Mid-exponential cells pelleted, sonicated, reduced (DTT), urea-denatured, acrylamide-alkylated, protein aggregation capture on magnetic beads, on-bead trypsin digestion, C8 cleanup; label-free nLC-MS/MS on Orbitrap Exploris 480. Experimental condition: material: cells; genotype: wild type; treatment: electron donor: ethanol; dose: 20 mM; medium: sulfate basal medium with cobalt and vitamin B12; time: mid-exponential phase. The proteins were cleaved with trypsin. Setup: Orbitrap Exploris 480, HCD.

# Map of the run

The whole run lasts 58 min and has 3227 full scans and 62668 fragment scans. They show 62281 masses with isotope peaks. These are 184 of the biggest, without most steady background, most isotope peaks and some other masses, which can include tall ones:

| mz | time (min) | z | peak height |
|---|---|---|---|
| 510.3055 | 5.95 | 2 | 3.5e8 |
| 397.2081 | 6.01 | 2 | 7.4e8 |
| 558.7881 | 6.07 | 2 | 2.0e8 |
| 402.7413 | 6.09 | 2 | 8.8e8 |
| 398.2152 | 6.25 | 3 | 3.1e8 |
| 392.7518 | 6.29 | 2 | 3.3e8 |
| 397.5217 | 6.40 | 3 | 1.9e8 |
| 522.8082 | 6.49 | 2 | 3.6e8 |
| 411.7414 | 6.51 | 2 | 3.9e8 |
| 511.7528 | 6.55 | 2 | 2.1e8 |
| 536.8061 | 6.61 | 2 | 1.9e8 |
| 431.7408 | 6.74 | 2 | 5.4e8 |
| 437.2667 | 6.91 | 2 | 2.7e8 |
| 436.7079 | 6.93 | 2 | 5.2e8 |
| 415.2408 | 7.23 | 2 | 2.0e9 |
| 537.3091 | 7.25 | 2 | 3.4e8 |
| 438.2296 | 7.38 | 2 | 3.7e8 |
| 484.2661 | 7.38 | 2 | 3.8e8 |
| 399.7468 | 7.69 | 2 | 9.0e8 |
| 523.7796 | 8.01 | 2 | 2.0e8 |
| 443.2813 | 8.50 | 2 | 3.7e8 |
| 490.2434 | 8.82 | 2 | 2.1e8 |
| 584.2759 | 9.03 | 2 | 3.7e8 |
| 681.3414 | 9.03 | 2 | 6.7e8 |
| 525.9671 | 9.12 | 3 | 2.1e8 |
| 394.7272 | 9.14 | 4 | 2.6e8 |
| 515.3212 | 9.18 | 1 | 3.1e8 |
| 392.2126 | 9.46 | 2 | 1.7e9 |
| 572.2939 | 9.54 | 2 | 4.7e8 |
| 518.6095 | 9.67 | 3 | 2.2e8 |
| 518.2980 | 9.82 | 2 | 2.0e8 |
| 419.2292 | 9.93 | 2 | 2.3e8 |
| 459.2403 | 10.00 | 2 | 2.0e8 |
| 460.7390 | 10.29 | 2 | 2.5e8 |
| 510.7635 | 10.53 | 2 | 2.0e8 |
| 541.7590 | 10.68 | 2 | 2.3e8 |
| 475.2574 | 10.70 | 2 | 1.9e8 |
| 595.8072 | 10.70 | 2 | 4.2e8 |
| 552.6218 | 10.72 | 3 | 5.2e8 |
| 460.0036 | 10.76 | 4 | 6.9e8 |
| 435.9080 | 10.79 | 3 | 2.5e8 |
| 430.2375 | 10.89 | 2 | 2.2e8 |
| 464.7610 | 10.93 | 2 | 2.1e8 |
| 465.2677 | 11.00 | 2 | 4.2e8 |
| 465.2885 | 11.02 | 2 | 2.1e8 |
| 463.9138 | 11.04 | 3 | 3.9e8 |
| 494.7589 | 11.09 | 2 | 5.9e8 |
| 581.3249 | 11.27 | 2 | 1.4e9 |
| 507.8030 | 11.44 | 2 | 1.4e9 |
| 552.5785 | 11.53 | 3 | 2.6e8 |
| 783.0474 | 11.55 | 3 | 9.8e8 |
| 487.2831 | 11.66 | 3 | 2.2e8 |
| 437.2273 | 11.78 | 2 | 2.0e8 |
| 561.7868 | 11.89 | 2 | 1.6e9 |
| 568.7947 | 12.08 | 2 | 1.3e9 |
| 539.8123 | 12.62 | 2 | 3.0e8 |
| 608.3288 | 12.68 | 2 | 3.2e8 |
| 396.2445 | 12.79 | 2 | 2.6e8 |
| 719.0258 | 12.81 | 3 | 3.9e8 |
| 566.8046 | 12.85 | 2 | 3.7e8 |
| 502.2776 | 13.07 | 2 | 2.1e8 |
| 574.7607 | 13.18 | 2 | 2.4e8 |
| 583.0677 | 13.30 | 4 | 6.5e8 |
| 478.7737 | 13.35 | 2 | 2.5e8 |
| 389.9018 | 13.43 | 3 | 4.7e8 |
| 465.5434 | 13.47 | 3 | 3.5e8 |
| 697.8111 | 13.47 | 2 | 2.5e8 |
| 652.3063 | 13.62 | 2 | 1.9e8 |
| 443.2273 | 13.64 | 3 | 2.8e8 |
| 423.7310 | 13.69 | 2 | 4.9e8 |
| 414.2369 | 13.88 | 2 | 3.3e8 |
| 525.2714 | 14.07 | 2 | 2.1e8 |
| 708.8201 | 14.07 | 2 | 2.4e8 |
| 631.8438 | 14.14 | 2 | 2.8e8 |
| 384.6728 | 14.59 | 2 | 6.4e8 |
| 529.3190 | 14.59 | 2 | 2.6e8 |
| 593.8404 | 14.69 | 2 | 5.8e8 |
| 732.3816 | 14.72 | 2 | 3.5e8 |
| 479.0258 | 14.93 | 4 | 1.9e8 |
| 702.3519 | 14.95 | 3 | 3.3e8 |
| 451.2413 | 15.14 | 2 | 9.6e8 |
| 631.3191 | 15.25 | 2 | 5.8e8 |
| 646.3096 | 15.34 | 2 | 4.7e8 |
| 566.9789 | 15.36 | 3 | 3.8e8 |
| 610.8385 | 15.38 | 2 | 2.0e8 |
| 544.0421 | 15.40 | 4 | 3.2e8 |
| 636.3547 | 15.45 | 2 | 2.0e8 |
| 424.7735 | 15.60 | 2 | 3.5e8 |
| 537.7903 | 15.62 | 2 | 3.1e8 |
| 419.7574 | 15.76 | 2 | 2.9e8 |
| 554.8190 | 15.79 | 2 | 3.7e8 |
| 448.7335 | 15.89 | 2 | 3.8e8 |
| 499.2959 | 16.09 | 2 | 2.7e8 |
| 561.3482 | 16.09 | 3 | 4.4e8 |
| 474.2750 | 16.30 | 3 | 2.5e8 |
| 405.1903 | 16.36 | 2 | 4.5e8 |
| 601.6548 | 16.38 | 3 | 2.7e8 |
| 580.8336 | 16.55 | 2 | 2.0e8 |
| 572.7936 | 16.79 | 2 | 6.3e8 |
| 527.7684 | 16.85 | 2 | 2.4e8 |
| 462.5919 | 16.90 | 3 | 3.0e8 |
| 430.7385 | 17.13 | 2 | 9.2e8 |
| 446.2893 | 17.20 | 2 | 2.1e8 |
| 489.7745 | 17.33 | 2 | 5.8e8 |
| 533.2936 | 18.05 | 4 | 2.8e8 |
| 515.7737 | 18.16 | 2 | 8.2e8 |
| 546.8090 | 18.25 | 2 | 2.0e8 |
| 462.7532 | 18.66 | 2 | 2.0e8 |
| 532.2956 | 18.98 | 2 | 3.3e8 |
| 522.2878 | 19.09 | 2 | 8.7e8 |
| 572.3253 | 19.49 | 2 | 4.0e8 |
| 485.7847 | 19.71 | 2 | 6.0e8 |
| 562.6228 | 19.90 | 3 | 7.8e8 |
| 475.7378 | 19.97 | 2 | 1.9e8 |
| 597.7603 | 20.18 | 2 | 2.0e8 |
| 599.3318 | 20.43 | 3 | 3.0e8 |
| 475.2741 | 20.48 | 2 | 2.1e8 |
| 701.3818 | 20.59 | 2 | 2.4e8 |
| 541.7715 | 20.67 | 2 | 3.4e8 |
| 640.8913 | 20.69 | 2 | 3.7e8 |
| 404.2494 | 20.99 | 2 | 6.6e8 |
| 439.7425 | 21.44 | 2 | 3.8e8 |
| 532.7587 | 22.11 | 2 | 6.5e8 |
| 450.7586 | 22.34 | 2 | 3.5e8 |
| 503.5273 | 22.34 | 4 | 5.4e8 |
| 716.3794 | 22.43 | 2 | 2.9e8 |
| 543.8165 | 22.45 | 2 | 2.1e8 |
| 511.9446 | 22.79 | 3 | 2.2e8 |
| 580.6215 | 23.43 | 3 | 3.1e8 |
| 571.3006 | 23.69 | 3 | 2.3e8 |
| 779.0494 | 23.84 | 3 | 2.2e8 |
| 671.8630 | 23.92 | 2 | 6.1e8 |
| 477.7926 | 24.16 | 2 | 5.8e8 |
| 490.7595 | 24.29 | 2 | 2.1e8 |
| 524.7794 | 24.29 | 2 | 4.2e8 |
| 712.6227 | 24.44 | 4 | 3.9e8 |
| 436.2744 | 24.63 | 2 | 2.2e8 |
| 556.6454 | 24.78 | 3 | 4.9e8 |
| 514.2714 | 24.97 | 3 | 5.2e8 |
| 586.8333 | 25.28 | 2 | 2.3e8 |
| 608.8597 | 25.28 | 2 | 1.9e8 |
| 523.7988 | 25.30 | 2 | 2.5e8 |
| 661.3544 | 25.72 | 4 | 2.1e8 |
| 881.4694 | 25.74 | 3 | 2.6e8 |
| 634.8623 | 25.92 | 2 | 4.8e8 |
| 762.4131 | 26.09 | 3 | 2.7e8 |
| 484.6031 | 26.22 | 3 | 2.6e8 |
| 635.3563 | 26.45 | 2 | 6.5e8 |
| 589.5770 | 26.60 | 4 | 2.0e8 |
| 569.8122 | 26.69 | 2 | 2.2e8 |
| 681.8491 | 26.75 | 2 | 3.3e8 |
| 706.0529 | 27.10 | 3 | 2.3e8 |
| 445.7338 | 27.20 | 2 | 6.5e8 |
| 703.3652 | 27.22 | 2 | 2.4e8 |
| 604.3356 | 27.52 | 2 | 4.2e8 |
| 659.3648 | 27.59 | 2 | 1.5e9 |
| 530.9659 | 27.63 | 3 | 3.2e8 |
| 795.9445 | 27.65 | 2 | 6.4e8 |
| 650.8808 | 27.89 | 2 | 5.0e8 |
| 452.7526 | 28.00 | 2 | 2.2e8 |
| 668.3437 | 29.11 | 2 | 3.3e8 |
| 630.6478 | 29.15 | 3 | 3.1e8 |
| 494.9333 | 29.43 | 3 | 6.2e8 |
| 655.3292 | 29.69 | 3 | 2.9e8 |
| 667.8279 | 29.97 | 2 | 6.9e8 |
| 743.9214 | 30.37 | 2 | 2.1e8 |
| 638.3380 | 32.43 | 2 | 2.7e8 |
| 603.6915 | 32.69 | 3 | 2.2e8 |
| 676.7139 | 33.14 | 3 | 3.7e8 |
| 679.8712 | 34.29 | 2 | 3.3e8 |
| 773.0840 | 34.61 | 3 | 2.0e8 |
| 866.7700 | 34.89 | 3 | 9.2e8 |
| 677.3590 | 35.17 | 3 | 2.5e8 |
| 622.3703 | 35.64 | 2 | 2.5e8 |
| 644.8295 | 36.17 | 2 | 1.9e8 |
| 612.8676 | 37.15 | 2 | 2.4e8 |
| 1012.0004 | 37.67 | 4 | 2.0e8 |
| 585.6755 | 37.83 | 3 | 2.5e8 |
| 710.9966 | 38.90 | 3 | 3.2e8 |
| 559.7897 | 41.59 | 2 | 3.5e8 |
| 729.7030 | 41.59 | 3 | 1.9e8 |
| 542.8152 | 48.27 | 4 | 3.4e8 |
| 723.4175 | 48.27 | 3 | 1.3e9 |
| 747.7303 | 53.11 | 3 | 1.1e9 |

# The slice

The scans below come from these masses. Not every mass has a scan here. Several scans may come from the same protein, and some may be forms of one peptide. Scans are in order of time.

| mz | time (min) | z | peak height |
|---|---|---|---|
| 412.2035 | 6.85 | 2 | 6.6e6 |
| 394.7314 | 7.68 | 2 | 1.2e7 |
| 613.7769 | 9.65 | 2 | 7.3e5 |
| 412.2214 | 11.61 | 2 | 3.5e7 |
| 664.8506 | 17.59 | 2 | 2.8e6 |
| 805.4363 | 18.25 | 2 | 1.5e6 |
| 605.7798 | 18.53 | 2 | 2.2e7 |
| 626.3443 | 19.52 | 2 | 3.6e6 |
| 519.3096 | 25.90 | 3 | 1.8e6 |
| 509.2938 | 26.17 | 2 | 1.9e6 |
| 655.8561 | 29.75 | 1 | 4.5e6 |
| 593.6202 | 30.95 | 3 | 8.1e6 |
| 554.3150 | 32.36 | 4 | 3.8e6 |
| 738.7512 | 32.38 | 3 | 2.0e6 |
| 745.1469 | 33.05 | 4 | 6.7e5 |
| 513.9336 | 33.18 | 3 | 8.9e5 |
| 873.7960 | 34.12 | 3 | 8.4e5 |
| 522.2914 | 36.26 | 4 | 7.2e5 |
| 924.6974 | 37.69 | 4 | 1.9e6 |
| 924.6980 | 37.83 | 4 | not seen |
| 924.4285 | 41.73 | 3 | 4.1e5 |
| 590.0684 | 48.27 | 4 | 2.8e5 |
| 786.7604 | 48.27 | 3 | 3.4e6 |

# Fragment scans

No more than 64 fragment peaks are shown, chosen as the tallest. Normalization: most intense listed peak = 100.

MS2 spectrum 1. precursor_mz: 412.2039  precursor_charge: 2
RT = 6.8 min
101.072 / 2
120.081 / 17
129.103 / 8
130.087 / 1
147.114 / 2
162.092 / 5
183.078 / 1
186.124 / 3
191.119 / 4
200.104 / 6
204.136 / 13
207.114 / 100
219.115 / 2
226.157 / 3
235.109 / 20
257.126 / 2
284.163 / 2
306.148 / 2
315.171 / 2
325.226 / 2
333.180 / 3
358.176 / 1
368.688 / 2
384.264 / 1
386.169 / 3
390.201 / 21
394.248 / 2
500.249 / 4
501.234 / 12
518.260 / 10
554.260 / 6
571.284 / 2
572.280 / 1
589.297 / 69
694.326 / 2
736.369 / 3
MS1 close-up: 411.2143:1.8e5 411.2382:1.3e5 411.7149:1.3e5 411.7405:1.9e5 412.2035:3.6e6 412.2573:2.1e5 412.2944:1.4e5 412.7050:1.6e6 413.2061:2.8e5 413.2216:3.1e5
What it could be:
1. SFAQGEGK - almost certain
From: DNA-directed RNA polymerase subunit beta' (rpoC, A0A4P6HIE3, Solidesulfovibrio carbinolicus)
Peak annotations: 147.11 y1 | 204.14 y2 | 333.18 y3 | 390.20 y4 | 518.26 y5 | 589.30 y6 | 736.37 y7 | 368.69 y7²⁺ | 235.11 b2 | 306.15 b3 | 129.10 y1-H2O | 130.09 y1-NH3 | 186.12 y2-H2O | 315.17 y3-H2O | 500.25 y5-H2O | 501.23 y5-NH3 | 571.28 y6-H2O | 207.11 a2 | 191.12 int(FA-CO) | 200.10 int(AQ) | 219.12 int(FA) | 257.13 int(AQG) | 386.17 int(AQGE) | 101.07 immonium Q | 120.08 immonium F

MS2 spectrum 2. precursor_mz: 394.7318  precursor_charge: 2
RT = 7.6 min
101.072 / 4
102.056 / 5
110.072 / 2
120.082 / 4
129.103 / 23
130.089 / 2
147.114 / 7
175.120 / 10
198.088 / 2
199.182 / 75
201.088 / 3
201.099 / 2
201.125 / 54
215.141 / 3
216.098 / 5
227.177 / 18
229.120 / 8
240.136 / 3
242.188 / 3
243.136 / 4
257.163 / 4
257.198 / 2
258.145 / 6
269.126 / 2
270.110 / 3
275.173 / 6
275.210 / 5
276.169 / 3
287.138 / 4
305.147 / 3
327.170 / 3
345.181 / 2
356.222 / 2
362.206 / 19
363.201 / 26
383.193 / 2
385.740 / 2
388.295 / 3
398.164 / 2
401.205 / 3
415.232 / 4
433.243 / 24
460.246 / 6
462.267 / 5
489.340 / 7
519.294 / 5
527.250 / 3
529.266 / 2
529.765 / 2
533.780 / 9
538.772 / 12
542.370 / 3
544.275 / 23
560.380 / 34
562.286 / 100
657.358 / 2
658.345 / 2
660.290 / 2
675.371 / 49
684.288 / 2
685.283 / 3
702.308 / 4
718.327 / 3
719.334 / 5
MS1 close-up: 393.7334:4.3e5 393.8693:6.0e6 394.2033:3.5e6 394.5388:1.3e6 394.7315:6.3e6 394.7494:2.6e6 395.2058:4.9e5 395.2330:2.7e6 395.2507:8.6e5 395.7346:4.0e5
What it could be:
1. LLEASQK - almost certain
From: DNA-directed RNA polymerase subunit beta' (rpoC, A0A4P6HIE3, Solidesulfovibrio carbinolicus)
Peak annotations: 147.11 y1 | 275.17 y2 | 362.21 y3 | 433.24 y4 | 562.29 y5 | 675.37 y6 | 227.18 b2 | 356.22 b3 | 129.10 y1-H2O | 130.09 y1-NH3 | 257.16 y2-H2O | 258.15 y2-NH3 | 345.18 y3-NH3 | 415.23 y4-H2O | 544.28 y5-H2O | 657.36 y6-H2O | 658.35 y6-NH3 | 199.18 a2 | 198.09 int(SQ-H2O) | 201.09 int(EA) | 215.14 int(LE-CO) | 216.10 int(SQ) | 243.14 int(LE) | 269.13 int(ASQ-H2O) | 287.14 int(ASQ) | 401.21 int(LEAS) | 101.07 immonium Q | 102.06 immonium E
Apparently also in the isolation window: NFRNEGVSTR (3+, m/z 393.87): 175.12 y1 | 276.17 y2 | 363.20 y3 | 462.27 y4 | 519.29 y5 | 718.33 b6

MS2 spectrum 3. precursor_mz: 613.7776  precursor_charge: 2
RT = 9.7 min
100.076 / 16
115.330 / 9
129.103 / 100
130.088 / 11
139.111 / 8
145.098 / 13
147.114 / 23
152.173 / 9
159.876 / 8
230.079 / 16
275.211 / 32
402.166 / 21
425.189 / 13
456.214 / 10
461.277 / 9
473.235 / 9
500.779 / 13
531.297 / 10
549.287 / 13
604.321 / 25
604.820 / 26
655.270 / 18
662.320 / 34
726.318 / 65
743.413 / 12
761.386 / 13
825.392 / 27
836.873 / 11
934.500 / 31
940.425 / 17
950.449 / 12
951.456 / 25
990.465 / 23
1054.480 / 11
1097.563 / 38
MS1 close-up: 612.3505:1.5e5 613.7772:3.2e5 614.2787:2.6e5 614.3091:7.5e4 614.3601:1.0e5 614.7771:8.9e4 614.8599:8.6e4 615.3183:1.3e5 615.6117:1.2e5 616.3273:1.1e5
What it could be:
1. ATNDVATEMM[+15.9949]K - about even
2. ATNDVATEM[+15.9949]MK - about even
From: DNA-directed RNA polymerase subunit beta' (rpoC, A0A4P6HIE3, Solidesulfovibrio carbinolicus)
Peak annotations for the first candidate: 147.11 y1 | 425.19 y3 | 655.27 y5 | 726.32 y6 | 825.39 y7 | 940.43 y8 | 1054.48 y9 | 402.17 b4 | 129.10 y1-H2O | 130.09 y1-NH3 | 662.32 y6-CH4SO | 990.47 y9-CH4SO | 145.10 a2

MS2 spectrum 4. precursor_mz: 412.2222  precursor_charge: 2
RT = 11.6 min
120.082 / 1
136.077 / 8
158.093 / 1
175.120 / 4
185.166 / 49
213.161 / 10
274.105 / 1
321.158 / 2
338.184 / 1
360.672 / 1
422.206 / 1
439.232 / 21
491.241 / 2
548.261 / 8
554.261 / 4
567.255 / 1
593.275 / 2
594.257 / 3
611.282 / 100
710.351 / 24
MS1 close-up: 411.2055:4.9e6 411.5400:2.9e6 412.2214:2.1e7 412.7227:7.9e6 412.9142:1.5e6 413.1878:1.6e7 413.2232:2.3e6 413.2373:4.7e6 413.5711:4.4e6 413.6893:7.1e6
What it could be:
1. LVGDTYR - almost certain
From: DNA-directed RNA polymerase subunit beta' (rpoC, A0A4P6HIE3, Solidesulfovibrio carbinolicus)
Peak annotations: 175.12 y1 | 338.18 y2 | 439.23 y3 | 554.26 y4 | 611.28 y5 | 710.35 y6 | 213.16 b2 | 158.09 y1-NH3 | 321.16 y2-NH3 | 422.21 y3-NH3 | 593.28 y5-H2O | 594.26 y5-NH3 | 185.17 a2 | 274.11 int(GDT) | 136.08 immonium Y

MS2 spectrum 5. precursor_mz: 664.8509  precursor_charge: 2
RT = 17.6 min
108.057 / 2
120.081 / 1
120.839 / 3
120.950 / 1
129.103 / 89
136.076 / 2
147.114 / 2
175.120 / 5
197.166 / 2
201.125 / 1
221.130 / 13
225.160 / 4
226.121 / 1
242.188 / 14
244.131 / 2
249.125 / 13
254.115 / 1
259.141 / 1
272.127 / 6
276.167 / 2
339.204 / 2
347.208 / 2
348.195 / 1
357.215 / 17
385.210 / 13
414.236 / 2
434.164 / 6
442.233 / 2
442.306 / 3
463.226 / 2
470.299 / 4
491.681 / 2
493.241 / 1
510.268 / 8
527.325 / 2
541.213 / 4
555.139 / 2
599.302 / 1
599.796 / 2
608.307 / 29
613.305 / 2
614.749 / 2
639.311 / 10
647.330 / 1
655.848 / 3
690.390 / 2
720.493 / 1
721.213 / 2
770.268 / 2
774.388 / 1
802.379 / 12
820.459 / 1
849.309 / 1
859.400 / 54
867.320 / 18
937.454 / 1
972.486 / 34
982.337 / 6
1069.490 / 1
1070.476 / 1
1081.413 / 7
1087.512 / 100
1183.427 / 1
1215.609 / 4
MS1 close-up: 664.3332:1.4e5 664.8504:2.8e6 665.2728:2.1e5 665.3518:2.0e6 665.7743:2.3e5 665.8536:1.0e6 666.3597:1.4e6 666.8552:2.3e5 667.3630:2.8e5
What it could be:
1. LKDLGYEYATR - almost certain
From: DNA-directed RNA polymerase subunit beta' (rpoC, A0A4P6HIE3, Solidesulfovibrio carbinolicus)
Peak annotations: 175.12 y1 | 276.17 y2 | 347.21 y3 | 510.27 y4 | 639.31 y5 | 802.38 y6 | 859.40 y7 | 972.49 y8 | 1087.51 y9 | 1215.61 y10 | 608.31 y10²⁺ | 242.19 b2 | 357.22 b3 | 470.30 b4 | 527.33 b5 | 690.39 b6 | 259.14 y2-NH3 | 493.24 y4-NH3 | 1069.49 y9-H2O | 1070.48 y9-NH3 | 599.30 y10-H2O²⁺ | 599.80 y10-NH3²⁺ | 225.16 b2-NH3 | 339.20 b3-H2O | 442.31 a4 | 655.85 precursor-H2O²⁺ | 244.13 int(KD) | 414.24 int(KDLG) | 136.08 immonium Y

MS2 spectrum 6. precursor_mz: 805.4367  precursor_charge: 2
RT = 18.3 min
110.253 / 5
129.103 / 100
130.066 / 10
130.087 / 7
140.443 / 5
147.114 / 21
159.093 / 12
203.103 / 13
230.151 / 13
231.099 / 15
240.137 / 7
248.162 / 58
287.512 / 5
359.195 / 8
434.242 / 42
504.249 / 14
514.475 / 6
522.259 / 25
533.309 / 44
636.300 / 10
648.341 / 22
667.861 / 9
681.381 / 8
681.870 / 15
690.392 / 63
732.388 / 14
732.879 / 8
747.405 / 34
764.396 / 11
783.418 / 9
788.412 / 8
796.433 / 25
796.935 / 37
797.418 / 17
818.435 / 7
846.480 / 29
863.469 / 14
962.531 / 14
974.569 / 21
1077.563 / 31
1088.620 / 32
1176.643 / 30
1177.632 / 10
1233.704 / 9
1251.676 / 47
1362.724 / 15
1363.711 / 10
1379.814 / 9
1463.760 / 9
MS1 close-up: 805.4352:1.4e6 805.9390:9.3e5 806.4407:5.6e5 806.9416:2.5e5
What it could be:
1. TEKYNKVVDVWTK - almost certain
From: DNA-directed RNA polymerase subunit beta' (rpoC, A0A4P6HIE3, Solidesulfovibrio carbinolicus)
Peak annotations: 147.11 y1 | 248.16 y2 | 434.24 y3 | 533.31 y4 | 648.34 y5 | 747.41 y6 | 846.48 y7 | 974.57 y8 | 1088.62 y9 | 1251.68 y10 | 690.39 y11²⁺ | 231.10 b2 | 359.20 b3 | 522.26 b4 | 636.30 b5 | 764.40 b6 | 863.47 b7 | 962.53 b8 | 1077.56 b9 | 1176.64 b10 | 1362.72 b11 | 1463.76 b12 | 732.39 b12²⁺ | 129.10 y1-H2O | 130.09 y1-NH3 | 230.15 y2-H2O | 681.38 y11-H2O²⁺ | 681.87 y11-NH3²⁺ | 504.25 b4-H2O | 203.10 a2 | 796.43 precursor-H2O²⁺ | 796.94 precursor-NH3²⁺ | 159.09 immonium W

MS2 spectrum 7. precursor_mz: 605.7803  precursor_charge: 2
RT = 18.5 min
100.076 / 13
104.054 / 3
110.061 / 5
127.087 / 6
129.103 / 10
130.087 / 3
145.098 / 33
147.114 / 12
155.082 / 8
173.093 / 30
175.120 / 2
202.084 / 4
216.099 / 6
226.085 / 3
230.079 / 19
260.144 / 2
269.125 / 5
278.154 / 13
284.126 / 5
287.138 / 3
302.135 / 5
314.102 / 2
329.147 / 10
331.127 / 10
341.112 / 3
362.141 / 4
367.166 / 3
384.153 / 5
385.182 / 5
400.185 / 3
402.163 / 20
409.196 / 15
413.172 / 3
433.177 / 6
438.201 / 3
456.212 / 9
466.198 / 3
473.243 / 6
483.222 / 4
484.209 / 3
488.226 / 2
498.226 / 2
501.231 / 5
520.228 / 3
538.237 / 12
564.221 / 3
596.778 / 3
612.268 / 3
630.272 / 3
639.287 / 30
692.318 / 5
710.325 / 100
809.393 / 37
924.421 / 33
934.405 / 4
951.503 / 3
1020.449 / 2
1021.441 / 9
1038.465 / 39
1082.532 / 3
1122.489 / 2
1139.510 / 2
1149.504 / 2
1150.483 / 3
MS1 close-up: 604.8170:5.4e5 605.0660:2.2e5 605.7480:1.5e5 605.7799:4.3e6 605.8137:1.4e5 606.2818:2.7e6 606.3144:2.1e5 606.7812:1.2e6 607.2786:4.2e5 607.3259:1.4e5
What it could be:
1. ATNDVATEMMK - almost certain
From: DNA-directed RNA polymerase subunit beta' (rpoC, A0A4P6HIE3, Solidesulfovibrio carbinolicus)
Peak annotations: 147.11 y1 | 278.15 y2 | 409.20 y3 | 538.24 y4 | 639.29 y5 | 710.33 y6 | 809.39 y7 | 924.42 y8 | 1038.47 y9 | 1139.51 y10 | 173.09 b2 | 287.14 b3 | 402.16 b4 | 501.23 b5 | 129.10 y1-H2O | 130.09 y1-NH3 | 260.14 y2-H2O | 520.23 y4-H2O | 692.32 y6-H2O | 1020.45 y9-H2O | 1021.44 y9-NH3 | 1122.49 y10-NH3 | 155.08 b2-H2O | 269.13 b3-H2O | 384.15 b4-H2O | 483.22 b5-H2O | 484.21 b5-NH3 | 145.10 a2 | 596.78 precursor-H2O²⁺ | 202.08 int(ND-CO) | 216.10 int(TN) | 230.08 int(ND) | 284.13 int(ATE-H2O) | 302.14 int(ATE) | 329.15 int(NDV) | 331.13 int(TND) | 362.14 int(TEM) | 400.19 int(NDVA) | 433.18 int(ATEM) | 104.05 immonium M

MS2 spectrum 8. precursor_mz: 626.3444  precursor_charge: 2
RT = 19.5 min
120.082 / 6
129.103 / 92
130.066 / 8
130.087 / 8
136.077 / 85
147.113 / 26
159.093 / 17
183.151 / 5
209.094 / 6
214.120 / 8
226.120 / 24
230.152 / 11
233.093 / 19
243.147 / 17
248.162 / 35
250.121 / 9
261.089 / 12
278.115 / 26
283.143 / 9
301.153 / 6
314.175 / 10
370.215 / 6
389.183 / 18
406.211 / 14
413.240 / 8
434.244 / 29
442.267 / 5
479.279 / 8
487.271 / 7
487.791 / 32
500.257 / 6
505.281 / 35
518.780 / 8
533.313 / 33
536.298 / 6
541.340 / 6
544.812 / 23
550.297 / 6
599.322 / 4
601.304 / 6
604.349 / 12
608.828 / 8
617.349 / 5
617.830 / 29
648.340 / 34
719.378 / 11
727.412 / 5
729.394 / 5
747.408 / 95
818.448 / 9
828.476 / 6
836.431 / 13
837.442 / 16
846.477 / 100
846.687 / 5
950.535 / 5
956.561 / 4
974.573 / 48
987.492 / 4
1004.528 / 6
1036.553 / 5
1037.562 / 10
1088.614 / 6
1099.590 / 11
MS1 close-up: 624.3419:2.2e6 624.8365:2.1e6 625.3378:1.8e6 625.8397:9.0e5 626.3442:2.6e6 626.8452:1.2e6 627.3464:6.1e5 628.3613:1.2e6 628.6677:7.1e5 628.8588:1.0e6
Compared with scan 6, the neutral mass is about 358.18 Da lighter. Shared peaks include scan 6's y2, y3, y4, y5, y6, y7, y8 and y9. Moved by the same mass: that scan's b5 to 278.12 (b2 here), b6 to 406.21 (b3 here), b7 to 505.28 (b4 here), b8 to 604.35 (b5 here), b9 to 719.38 (b6 here).
What it could be:
1. YNKVVDVWTK - almost certain
From: DNA-directed RNA polymerase subunit beta' (rpoC, A0A4P6HIE3, Solidesulfovibrio carbinolicus)
Peak annotations: 147.11 y1 | 248.16 y2 | 434.24 y3 | 533.31 y4 | 648.34 y5 | 747.41 y6 | 846.48 y7 | 974.57 y8 | 487.79 y8²⁺ | 1088.61 y9 | 544.81 y9²⁺ | 278.12 b2 | 406.21 b3 | 505.28 b4 | 604.35 b5 | 719.38 b6 | 818.45 b7 | 1004.53 b8 | 129.10 y1-H2O | 130.09 y1-NH3 | 230.15 y2-H2O | 729.39 y6-H2O | 956.56 y8-H2O | 479.28 y8-NH3²⁺ | 536.30 y9-NH3²⁺ | 261.09 b2-NH3 | 389.18 b3-NH3 | 487.27 b4-H2O | 987.49 b8-NH3 | 250.12 a2 | 617.83 precursor-NH3²⁺ | 243.15 int(NK) | 314.18 int(VVD) | 413.24 int(VVDV) | 442.27 int(KVVD) | 500.26 int(VDVW) | 136.08 immonium Y | 159.09 immonium W

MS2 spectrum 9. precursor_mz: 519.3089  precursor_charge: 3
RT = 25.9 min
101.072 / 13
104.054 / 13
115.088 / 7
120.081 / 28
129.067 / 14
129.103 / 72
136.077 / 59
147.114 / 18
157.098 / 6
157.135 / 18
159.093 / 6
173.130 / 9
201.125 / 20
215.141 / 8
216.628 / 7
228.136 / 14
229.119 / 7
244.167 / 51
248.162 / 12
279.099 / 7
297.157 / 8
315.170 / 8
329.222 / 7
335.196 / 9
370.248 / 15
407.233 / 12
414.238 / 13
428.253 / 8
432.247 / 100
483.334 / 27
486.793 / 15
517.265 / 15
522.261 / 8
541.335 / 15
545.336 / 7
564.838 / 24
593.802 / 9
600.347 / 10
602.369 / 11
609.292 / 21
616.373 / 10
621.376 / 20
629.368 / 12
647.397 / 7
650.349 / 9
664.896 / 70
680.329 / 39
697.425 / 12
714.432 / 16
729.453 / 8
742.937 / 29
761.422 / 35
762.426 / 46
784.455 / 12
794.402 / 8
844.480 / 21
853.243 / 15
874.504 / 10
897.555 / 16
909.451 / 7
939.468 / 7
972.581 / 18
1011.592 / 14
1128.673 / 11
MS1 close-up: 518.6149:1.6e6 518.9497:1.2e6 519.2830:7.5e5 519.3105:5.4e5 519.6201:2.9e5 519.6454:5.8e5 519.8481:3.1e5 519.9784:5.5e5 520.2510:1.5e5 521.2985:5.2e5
What it could be:
1. AGVSIGVKDLAIPSTK - almost certain
From: DNA-directed RNA polymerase subunit beta' (rpoC, A0A4P6HIE3, Solidesulfovibrio carbinolicus)
Peak annotations: 147.11 y1 | 248.16 y2 | 335.20 y3 | 432.25 y4 | 216.63 y4²⁺ | 545.34 y5 | 616.37 y6 | 729.45 y7 | 844.48 y8 | 972.58 y9 | 486.79 y9²⁺ | 1128.67 y11 | 564.84 y11²⁺ | 621.38 y12²⁺ | 664.90 y13²⁺ | 714.43 y14²⁺ | 742.94 y15²⁺ | 129.07 b2 | 228.14 b3 | 315.17 b4 | 428.25 b5 | 414.24 b9²⁺ | 1011.59 b11 | 129.10 y1-H2O | 159.09 y3-H2O²⁺ | 297.16 b4-H2O | 602.37 b13-H2O²⁺ | 101.07 a2 | 157.10 int(GV) | 173.13 int(SI-CO) | 201.13 int(SI) | 229.12 int(DL)
Apparently also in the isolation window: KAAVLYDIASDYPK (3+, m/z 518.62): 244.17 y2 | 370.25 b4 | 407.23 y3 | 483.33 b5 | 522.26 y4 | 609.29 y5 | 680.33 y6 | 761.42 b7 | 874.50 b8

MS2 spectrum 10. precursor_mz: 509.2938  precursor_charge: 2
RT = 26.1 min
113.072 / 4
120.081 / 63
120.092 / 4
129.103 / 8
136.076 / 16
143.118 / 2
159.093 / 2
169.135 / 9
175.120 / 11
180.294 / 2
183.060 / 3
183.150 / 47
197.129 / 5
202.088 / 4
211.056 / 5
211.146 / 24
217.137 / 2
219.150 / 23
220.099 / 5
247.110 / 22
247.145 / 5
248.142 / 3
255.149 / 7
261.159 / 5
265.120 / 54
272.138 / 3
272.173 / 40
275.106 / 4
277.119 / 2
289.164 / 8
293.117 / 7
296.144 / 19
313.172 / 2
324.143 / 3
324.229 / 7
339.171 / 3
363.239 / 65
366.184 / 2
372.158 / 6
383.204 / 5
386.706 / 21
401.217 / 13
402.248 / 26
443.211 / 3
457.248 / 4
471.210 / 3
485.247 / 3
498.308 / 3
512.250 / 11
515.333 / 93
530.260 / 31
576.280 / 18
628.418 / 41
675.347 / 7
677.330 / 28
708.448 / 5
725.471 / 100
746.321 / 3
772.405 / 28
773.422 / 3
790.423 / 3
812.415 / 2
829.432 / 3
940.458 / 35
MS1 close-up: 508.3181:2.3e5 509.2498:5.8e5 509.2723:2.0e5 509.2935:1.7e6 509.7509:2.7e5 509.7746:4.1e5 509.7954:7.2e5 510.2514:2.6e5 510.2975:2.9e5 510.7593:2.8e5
What it could be:
1. EYPILLNR - almost certain
From: DNA-directed RNA polymerase subunit beta' (rpoC, A0A4P6HIE3, Solidesulfovibrio carbinolicus)
Peak annotations: 175.12 y1 | 289.16 y2 | 402.25 y3 | 515.33 y4 | 628.42 y5 | 725.47 y6 | 363.24 y6²⁺ | 293.12 b2 | 272.14 y2-NH3 | 498.31 y4-NH3 | 708.45 y6-NH3 | 275.11 b2-H2O | 372.16 b3-H2O | 485.25 b4-H2O | 265.12 a2 | 183.15 int(PI-CO) | 211.15 int(PI) | 324.23 int(PIL) | 136.08 immonium Y

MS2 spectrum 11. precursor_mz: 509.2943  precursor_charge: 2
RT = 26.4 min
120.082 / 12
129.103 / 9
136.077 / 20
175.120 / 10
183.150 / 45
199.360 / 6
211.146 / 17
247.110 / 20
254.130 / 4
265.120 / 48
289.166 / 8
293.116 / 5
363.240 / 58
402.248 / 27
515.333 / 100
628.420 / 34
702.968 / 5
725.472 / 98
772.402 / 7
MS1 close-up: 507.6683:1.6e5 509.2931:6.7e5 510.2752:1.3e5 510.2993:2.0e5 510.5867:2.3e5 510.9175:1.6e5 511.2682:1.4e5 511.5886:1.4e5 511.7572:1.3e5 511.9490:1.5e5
The same precursor as scan 10 and at about the same time. The peaks in common include that scan's b2, y1, y2, y3, y4, y5, y6 and y6²⁺.
What it could be:
1. EYPILLNR - almost certain
From: DNA-directed RNA polymerase subunit beta' (rpoC, A0A4P6HIE3, Solidesulfovibrio carbinolicus)
Peak annotations: 175.12 y1 | 289.17 y2 | 402.25 y3 | 515.33 y4 | 628.42 y5 | 725.47 y6 | 363.24 y6²⁺ | 293.12 b2 | 265.12 a2 | 183.15 int(PI-CO) | 211.15 int(PI) | 136.08 immonium Y

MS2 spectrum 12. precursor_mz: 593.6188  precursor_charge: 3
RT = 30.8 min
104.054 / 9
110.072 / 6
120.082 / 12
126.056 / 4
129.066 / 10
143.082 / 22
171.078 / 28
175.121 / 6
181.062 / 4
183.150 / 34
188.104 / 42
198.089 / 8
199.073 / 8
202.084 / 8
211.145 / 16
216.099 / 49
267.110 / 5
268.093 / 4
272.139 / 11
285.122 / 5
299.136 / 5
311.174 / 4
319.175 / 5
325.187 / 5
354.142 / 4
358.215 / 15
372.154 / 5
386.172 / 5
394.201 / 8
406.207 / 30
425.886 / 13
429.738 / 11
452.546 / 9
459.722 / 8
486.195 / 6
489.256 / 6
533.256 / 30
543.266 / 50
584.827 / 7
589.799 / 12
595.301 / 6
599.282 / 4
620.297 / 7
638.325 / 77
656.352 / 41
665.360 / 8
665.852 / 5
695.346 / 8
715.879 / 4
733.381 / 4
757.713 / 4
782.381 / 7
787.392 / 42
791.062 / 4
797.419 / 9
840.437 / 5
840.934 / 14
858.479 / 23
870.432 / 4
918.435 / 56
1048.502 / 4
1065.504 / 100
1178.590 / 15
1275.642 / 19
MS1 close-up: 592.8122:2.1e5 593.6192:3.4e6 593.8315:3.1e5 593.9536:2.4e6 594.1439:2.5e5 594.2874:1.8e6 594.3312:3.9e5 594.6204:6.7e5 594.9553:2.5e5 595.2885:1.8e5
What it could be:
1. NTSSNPIFMMIHSGSR - almost certain
From: DNA-directed RNA polymerase subunit beta' (rpoC, A0A4P6HIE3, Solidesulfovibrio carbinolicus)
Peak annotations: 175.12 y1 | 319.18 y3 | 406.21 y4 | 543.27 y5 | 272.14 y5²⁺ | 656.35 y6 | 787.39 y7 | 394.20 y7²⁺ | 918.44 y8 | 459.72 y8²⁺ | 1065.50 y9 | 533.26 y9²⁺ | 1178.59 y10 | 589.80 y10²⁺ | 1275.64 y11 | 638.33 y11²⁺ | 695.35 y12²⁺ | 782.38 y14²⁺ | 216.10 b2 | 198.09 b2-H2O | 199.07 b2-NH3 | 285.12 b3-H2O | 372.15 b4-H2O | 486.20 b5-H2O | 188.10 a2 | 183.15 int(PI-CO) | 202.08 int(SN) | 211.15 int(PI) | 299.14 int(SNP) | 325.19 int(NPI) | 358.22 int(PIF) | 386.17 int(SSNP) | 489.26 int(PIFM) | 620.30 int(PIFMM) | 733.38 int(PIFMMI) | 104.05 immonium M | 110.07 immonium H | 120.08 immonium F

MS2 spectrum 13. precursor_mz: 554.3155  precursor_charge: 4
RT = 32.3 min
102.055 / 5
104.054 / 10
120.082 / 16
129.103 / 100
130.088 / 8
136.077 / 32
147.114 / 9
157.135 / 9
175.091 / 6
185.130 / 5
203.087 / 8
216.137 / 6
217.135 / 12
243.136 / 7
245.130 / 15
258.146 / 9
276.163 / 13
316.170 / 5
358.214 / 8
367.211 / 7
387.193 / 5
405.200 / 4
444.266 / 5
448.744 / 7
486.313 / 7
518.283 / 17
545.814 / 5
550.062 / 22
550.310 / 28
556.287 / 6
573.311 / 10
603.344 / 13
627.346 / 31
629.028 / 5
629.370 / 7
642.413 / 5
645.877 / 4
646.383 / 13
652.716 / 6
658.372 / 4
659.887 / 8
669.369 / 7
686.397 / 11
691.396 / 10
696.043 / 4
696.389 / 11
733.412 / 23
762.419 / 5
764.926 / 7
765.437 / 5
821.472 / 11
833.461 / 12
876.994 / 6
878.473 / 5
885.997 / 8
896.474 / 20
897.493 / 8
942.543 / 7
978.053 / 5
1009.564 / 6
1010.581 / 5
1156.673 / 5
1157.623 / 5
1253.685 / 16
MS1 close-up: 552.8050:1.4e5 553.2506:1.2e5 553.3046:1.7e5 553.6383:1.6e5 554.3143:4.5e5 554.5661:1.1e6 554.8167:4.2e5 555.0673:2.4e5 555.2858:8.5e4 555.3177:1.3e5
What it could be:
1. KMALELFKPFIYSKLEEK - almost certain
From: DNA-directed RNA polymerase subunit beta' (rpoC, A0A4P6HIE3, Solidesulfovibrio carbinolicus)
Peak annotations: 147.11 y1 | 405.20 y3 | 518.28 y4 | 646.38 y5 | 733.41 y6 | 367.21 y6²⁺ | 896.47 y7 | 448.74 y7²⁺ | 1009.56 y8 | 1253.69 y10 | 627.35 y10²⁺ | 691.40 y11²⁺ | 764.93 y12²⁺ | 821.47 y13²⁺ | 886.00 y14²⁺ | 942.54 y15²⁺ | 978.05 y16²⁺ | 696.04 y17³⁺ | 444.27 b4 | 573.31 b5 | 686.40 b6 | 833.46 b7 | 603.34 b10²⁺ | 659.89 b11²⁺ | 129.10 y1-H2O | 130.09 y1-NH3 | 258.15 y2-H2O | 387.19 y3-H2O | 878.47 y7-H2O | 876.99 y14-H2O²⁺ | 556.29 b5-NH3 | 669.37 b6-NH3 | 550.06 precursor-NH3⁴⁺ | 157.14 int(AL-CO) | 175.09 int(MA-CO) | 185.13 int(AL) | 203.09 int(MA) | 216.14 int(SK) | 217.14 int(PF-CO) | 243.14 int(LE) | 245.13 int(PF) | 316.17 int(MAL) | 358.21 int(PFI) | 486.31 int(LFKP) | 102.06 immonium E | 104.05 immonium M | 120.08 immonium F | 136.08 immonium Y | 550.31 precursor-NH3⁴⁺ 13C

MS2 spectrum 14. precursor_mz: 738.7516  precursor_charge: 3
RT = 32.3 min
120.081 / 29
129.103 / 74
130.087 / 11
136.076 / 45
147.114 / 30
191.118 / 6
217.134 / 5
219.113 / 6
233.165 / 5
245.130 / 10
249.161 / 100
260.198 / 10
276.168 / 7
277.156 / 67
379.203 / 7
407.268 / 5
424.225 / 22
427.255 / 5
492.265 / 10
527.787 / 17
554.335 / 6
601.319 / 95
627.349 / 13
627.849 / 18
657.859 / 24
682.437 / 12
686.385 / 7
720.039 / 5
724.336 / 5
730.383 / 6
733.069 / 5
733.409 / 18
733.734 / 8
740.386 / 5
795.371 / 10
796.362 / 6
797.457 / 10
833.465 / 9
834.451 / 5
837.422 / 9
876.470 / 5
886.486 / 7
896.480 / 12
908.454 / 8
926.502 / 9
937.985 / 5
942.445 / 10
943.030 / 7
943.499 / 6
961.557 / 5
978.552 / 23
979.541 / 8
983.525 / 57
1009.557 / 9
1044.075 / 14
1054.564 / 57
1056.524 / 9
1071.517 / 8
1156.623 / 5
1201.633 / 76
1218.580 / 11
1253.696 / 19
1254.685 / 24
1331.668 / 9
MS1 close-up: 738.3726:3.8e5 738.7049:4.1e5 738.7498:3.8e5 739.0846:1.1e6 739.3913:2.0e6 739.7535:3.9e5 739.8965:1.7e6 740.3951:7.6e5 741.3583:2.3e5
The same neutral mass as scan 13, in a different charge state and at about the same time. Shared peaks include that scan's b6, b7, y1, y6, y7, y8, y10 and y10²⁺.
What it could be:
1. KMALELFKPFIYSKLEEK - highly likely
From: DNA-directed RNA polymerase subunit beta' (rpoC, A0A4P6HIE3, Solidesulfovibrio carbinolicus)
Peak annotations: 147.11 y1 | 733.41 y6 | 896.48 y7 | 1009.56 y8 | 1156.62 y9 | 1253.70 y10 | 627.35 y10²⁺ | 686.39 b6 | 833.47 b7 | 961.56 b8 | 129.10 y1-H2O | 130.09 y1-NH3 | 733.07 precursor-NH3³⁺ | 120.08 immonium F | 136.08 immonium Y | 627.85 y10²⁺ 13C

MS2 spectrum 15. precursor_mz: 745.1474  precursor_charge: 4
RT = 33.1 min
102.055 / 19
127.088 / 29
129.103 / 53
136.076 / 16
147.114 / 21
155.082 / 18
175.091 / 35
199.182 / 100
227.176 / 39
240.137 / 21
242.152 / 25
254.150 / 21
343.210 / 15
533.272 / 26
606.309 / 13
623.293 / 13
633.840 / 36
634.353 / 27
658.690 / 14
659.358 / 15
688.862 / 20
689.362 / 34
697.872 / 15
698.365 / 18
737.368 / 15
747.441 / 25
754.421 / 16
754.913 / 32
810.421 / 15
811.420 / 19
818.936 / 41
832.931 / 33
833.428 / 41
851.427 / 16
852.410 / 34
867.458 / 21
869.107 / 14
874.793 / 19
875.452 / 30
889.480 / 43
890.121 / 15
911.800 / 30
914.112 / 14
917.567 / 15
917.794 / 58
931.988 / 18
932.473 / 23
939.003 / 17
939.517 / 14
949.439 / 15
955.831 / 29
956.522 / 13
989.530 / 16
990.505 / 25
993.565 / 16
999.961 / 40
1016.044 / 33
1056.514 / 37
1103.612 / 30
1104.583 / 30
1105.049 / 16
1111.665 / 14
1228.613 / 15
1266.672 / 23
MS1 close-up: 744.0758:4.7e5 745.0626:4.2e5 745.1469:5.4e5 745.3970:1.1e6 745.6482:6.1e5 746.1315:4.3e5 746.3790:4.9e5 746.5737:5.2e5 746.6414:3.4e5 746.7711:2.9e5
What it could be:
1. LLEASQKEVDDIEIQYGEGIITRTEK - highly likely
From: DNA-directed RNA polymerase subunit beta' (rpoC, A0A4P6HIE3, Solidesulfovibrio carbinolicus)
Peak annotations: 147.11 y1 | 634.35 y5 | 747.44 y6 | 1103.61 y10 | 1266.67 y11 | 633.84 y11²⁺ | 697.87 y12²⁺ | 754.42 y13²⁺ | 818.94 y14²⁺ | 990.51 y17²⁺ | 874.79 y23³⁺ | 917.79 y24³⁺ | 227.18 b2 | 1228.61 b11 | 129.10 y1-H2O | 688.86 y12-H2O²⁺ | 689.36 y12-NH3²⁺ | 810.42 y14-NH3²⁺ | 199.18 a2 | 102.06 immonium E | 136.08 immonium Y

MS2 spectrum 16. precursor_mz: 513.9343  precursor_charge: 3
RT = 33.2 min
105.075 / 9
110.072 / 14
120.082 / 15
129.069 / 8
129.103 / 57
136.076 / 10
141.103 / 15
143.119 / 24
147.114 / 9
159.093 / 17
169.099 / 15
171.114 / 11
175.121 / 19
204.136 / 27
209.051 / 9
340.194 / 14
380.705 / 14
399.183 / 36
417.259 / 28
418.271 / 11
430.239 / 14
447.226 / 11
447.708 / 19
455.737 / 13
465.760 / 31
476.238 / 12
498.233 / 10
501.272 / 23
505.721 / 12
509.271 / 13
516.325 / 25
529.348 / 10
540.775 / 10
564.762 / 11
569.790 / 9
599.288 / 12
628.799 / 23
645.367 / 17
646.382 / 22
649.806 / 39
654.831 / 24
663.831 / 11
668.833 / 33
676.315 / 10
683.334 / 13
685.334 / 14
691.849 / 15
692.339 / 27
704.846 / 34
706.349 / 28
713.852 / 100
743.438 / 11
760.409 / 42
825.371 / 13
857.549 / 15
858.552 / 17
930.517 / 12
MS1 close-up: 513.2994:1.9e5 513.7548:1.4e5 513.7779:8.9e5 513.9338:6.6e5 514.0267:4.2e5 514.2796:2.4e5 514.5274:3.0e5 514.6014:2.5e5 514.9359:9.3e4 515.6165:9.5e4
What it could be:
1. LGIQAFEPTLVEGK and a calcium ion in place of two protons (+37.947 Da), position not fixed by the fragments - highly likely
From: DNA-directed RNA polymerase subunit beta' (rpoC, A0A4P6HIE3, Solidesulfovibrio carbinolicus)
Peak annotations: 147.11 y1 | 204.14 y2 | 646.38 y6 | 743.44 y7 | 628.80 y11²⁺ | 713.85 y13²⁺ | 476.24 y13³⁺ | 171.11 b2 | 129.10 y1-H2O | 704.85 y13-H2O²⁺ | 143.12 a2 | 120.08 immonium F

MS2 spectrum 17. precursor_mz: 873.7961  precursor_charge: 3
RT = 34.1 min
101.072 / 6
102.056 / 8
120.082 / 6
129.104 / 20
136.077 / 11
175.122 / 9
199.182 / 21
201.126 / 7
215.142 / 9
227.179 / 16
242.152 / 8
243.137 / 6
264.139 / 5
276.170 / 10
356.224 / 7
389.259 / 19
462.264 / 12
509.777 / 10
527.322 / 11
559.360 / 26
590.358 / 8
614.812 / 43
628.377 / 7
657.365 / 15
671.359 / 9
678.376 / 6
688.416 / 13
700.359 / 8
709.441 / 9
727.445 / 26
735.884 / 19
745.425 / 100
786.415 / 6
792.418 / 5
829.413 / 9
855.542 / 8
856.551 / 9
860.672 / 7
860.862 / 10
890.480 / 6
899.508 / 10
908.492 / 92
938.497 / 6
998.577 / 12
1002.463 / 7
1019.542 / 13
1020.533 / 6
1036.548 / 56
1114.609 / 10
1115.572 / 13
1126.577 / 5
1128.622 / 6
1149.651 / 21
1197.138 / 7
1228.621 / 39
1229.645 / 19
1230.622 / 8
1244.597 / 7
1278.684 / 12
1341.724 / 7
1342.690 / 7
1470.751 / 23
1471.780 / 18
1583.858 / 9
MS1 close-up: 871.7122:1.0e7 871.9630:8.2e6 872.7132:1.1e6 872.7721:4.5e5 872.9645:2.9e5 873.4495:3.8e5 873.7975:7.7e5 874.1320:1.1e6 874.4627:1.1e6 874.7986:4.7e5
Relative to scan 15, the neutral mass is about 358.19 Da lighter. Shared peaks include that scan's b2 and b11. Moved by the same mass: scan 15's y10 to 745.43 (y7 here), y11 to 908.49 (y8 here).
What it could be:
1. LLEASQKEVDDIEIQYGEGIITR - almost certain
From: DNA-directed RNA polymerase subunit beta' (rpoC, A0A4P6HIE3, Solidesulfovibrio carbinolicus)
Peak annotations: 175.12 y1 | 276.17 y2 | 389.26 y3 | 559.36 y5 | 688.42 y6 | 745.43 y7 | 908.49 y8 | 1036.55 y9 | 1149.65 y10 | 1278.68 y11 | 227.18 b2 | 356.22 b3 | 899.51 b8 | 998.58 b9 | 1228.62 b11 | 614.81 b11²⁺ | 1341.72 b12 | 671.36 b12²⁺ | 1470.75 b13 | 735.88 b13²⁺ | 1583.86 b14 | 792.42 b14²⁺ | 890.48 y8-H2O | 1019.54 y9-NH3 | 509.78 y9-H2O²⁺ | 199.18 a2 | 215.14 int(IT) | 242.15 int(IQ) | 243.14 int(LE) | 101.07 immonium Q | 102.06 immonium E | 136.08 immonium Y

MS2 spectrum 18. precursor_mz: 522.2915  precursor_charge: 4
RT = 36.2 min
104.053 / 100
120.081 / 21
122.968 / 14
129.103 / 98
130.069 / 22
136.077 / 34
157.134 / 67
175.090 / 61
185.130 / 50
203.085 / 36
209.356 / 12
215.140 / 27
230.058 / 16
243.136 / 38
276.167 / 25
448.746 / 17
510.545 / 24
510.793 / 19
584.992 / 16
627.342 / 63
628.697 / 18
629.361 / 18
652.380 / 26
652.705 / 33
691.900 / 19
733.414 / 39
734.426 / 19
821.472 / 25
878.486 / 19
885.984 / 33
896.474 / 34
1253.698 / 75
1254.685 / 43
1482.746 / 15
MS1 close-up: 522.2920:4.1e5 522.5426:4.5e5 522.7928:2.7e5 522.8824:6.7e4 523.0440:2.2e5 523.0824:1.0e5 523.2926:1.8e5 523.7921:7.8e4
Against scan 13, the neutral mass is about 128.10 Da lighter. Recurring here: that scan's y6, y7, y7²⁺, y10, y10²⁺, y13²⁺ and y14²⁺.
What it could be:
1. MALELFKPFIYSKLEEK - highly likely
From: DNA-directed RNA polymerase subunit beta' (rpoC, A0A4P6HIE3, Solidesulfovibrio carbinolicus)
Peak annotations: 733.41 y6 | 896.47 y7 | 448.75 y7²⁺ | 1253.70 y10 | 627.34 y10²⁺ | 821.47 y13²⁺ | 885.98 y14²⁺ | 628.70 y15³⁺ | 652.38 y16³⁺ | 203.09 b2 | 129.10 y1-H2O | 130.07 y2-NH3²⁺ | 629.36 y5-NH3 | 175.09 a2 | 157.13 int(AL-CO) | 185.13 int(AL) | 215.14 int(LE-CO) | 243.14 int(LE) | 104.05 immonium M | 120.08 immonium F | 136.08 immonium Y

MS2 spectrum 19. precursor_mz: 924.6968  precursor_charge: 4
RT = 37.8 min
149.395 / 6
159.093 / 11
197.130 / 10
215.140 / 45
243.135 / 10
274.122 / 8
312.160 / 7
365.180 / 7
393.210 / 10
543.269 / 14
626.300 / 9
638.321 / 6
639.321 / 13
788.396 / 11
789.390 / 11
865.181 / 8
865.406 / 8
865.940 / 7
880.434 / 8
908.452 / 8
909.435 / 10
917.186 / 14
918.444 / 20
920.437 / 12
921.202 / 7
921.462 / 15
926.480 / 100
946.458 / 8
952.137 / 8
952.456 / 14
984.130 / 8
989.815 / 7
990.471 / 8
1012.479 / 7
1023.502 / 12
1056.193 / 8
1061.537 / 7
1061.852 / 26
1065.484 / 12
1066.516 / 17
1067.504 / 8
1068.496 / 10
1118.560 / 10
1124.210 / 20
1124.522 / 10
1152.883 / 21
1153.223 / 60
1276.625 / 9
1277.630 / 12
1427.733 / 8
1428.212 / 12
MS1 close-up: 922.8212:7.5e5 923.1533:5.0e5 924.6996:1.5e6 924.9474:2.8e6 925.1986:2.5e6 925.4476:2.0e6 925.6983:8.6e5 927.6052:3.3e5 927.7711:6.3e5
Relative to scan 12, the neutral mass is about 1916.92 Da heavier. The peaks in common include scan 12's y5, y8, y9 and y11²⁺.
What it could be:
1. EISWDTLTDEASGRVEKNTSSNPIFMMIHSGSR - about even
From: DNA-directed RNA polymerase subunit beta' (rpoC, A0A4P6HIE3, Solidesulfovibrio carbinolicus), if the peptide is right
Peak annotations: 543.27 y5 | 918.44 y8 | 1065.48 y9 | 638.32 y11²⁺ | 243.14 b2 | 946.46 b8 | 639.32 y6-NH3 | 312.16 b3-H2O | 215.14 a2 | 920.44 precursor-NH3⁴⁺ | 159.09 immonium W

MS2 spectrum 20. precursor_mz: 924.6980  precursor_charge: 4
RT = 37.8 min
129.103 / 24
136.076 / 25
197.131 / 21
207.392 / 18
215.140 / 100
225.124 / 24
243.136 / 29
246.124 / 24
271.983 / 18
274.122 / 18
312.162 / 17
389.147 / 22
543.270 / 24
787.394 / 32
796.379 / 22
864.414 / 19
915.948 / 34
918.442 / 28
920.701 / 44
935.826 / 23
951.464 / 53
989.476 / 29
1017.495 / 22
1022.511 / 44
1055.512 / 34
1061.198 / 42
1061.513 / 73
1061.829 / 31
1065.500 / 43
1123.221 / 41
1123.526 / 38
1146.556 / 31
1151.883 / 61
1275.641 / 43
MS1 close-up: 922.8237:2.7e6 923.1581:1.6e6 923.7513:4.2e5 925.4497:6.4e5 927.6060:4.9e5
Compared with scan 12, this peptide measures about 1916.93 Da heavier. Recurring here: scan 12's y5, y7, y8, y9 and y11.
What it could be:
1. EISWDTLTDEASGRVEKNTSSNPIFMMIHSGSR - about even
From: DNA-directed RNA polymerase subunit beta' (rpoC, A0A4P6HIE3, Solidesulfovibrio carbinolicus), if the peptide is right
Peak annotations: 543.27 y5 | 787.39 y7 | 918.44 y8 | 1065.50 y9 | 1275.64 y11 | 1022.51 y28³⁺ | 1151.88 y31³⁺ | 243.14 b2 | 225.12 b2-H2O | 312.16 b3-H2O | 215.14 a2 | 389.15 int(SWD)

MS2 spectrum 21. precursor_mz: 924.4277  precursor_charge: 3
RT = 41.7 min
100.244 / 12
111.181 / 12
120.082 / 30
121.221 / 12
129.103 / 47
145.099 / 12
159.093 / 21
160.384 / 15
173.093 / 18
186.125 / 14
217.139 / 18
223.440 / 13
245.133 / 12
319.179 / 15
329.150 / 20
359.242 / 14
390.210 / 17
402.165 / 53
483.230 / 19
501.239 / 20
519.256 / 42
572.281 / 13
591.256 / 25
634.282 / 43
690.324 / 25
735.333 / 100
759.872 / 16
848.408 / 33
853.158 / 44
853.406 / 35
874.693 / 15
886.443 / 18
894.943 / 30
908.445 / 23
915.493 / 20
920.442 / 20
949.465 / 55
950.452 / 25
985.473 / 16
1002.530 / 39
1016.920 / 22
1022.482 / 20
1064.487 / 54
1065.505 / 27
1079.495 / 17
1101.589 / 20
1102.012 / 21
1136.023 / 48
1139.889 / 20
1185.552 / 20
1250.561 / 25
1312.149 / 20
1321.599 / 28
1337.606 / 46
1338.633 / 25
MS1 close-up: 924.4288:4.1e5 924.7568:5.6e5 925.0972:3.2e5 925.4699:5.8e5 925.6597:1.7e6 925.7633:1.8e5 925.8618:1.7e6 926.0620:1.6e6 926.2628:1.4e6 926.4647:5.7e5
Against scan 7, the neutral mass is about 1560.72 Da heavier. The peaks in common include that scan's b2, b4 and b5.
What it could be:
1. ATNDVATEMMKEISWDTLTDEASGR - almost certain
From: DNA-directed RNA polymerase subunit beta' (rpoC, A0A4P6HIE3, Solidesulfovibrio carbinolicus)
Peak annotations: 319.18 y3 | 390.21 y4 | 519.26 y5 | 634.28 y6 | 735.33 y7 | 848.41 y8 | 949.47 y9 | 1064.49 y10 | 1250.56 y11 | 1337.61 y12 | 985.47 y17²⁺ | 1136.02 y20²⁺ | 1185.55 y21²⁺ | 173.09 b2 | 402.17 b4 | 501.24 b5 | 572.28 b6 | 1321.60 b12 | 483.23 b5-H2O | 145.10 a2 | 329.15 int(NDV) | 159.09 immonium W

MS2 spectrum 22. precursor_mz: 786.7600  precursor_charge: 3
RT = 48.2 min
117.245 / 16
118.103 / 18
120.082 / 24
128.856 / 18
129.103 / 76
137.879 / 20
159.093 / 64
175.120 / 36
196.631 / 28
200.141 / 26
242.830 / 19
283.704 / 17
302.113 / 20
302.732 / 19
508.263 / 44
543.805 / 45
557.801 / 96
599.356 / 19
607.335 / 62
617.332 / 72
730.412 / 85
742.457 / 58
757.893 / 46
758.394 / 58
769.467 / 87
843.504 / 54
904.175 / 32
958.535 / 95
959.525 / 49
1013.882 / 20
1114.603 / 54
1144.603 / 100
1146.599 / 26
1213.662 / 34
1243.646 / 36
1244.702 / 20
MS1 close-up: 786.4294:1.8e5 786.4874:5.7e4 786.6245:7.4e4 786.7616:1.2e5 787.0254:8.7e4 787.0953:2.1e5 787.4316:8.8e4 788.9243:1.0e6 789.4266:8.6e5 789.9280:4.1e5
What it could be:
1. KMVEREELVVWDILEDVVR picked at isotope +1 - highly likely
From: DNA-directed RNA polymerase subunit beta' (rpoC, A0A4P6HIE3, Solidesulfovibrio carbinolicus)
Peak annotations: 175.12 y1 | 617.33 y5 | 730.41 y6 | 843.50 y7 | 958.54 y8 | 1144.60 y9 | 1243.65 y10 | 508.26 b8²⁺ | 1114.60 b9 | 557.80 b9²⁺ | 1213.66 b10 | 607.34 b10²⁺ | 757.89 b12²⁺ | 302.11 int(WD) | 159.09 immonium W | 758.39 b12²⁺ 13C

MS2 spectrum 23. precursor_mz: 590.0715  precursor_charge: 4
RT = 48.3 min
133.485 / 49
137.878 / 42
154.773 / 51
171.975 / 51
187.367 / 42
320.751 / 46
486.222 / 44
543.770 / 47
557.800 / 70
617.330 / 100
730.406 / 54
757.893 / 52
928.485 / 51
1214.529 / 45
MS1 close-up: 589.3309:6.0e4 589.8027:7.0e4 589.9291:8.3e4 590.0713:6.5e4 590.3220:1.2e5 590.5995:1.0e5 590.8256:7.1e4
What it could be:
1. KMVEREELVVWDILEDVVR - about even
From: DNA-directed RNA polymerase subunit beta' (rpoC, A0A4P6HIE3, Solidesulfovibrio carbinolicus), if the peptide is right
Peak annotations: 617.33 y5 | 730.41 y6 | 557.80 b9²⁺ | 757.89 b12²⁺

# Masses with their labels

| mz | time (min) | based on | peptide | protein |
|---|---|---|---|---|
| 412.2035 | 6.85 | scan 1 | SFAQGEGK | rpoC |
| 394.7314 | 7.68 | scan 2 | LLEASQK | rpoC |
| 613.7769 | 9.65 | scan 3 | ATNDVATEMM[+15.9949]K (site uncertain) | rpoC |
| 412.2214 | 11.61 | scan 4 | LVGDTYR | rpoC |
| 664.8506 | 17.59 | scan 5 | LKDLGYEYATR | rpoC |
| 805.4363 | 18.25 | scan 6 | TEKYNKVVDVWTK | rpoC |
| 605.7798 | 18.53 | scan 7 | ATNDVATEMMK | rpoC |
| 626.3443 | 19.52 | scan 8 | YNKVVDVWTK | rpoC |
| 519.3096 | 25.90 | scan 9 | AGVSIGVKDLAIPSTK | rpoC |
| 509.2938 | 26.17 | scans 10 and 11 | EYPILLNR | rpoC |
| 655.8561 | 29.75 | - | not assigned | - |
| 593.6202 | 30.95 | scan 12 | NTSSNPIFMMIHSGSR | rpoC |
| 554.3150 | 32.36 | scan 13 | KMALELFKPFIYSKLEEK | rpoC |
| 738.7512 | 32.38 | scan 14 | KMALELFKPFIYSKLEEK | rpoC |
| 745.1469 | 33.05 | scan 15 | LLEASQKEVDDIEIQYGEGIITRTEK | rpoC |
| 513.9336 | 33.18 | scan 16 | LGIQAFEPTLVEGK + a calcium ion in place of two protons (+37.947 Da) (site open) | rpoC |
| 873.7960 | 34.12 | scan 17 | LLEASQKEVDDIEIQYGEGIITR | rpoC |
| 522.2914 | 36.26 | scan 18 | MALELFKPFIYSKLEEK | rpoC |
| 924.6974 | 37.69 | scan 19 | EISWDTLTDEASGRVEKNTSSNPIFMMIHSGSR (uncertain) | rpoC, if the peptide is right |
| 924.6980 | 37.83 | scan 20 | EISWDTLTDEASGRVEKNTSSNPIFMMIHSGSR (uncertain) | rpoC, if the peptide is right |
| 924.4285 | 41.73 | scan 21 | ATNDVATEMMKEISWDTLTDEASGR | rpoC |
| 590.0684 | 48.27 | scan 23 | KMVEREELVVWDILEDVVR (uncertain) | rpoC, if the peptide is right |
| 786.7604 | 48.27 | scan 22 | KMVEREELVVWDILEDVVR picked at isotope +1 | rpoC |

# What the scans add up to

- Scans 1, 2, 3, 4, 5, 6, 7, 8, 9, 10, 11, 12, 13, 14, 15, 16, 17, 18, 21 and 22: 17 peptides of DNA-directed RNA polymerase subunit beta' (rpoC, A0A4P6HIE3, Solidesulfovibrio carbinolicus). These scans cover residues 378-395, 406-432, 439-452, 525-532, 598-604, 618-644, 647-707 and 711-726 of its 1388 residues. Scans 19, 20 and 23 may belong here too.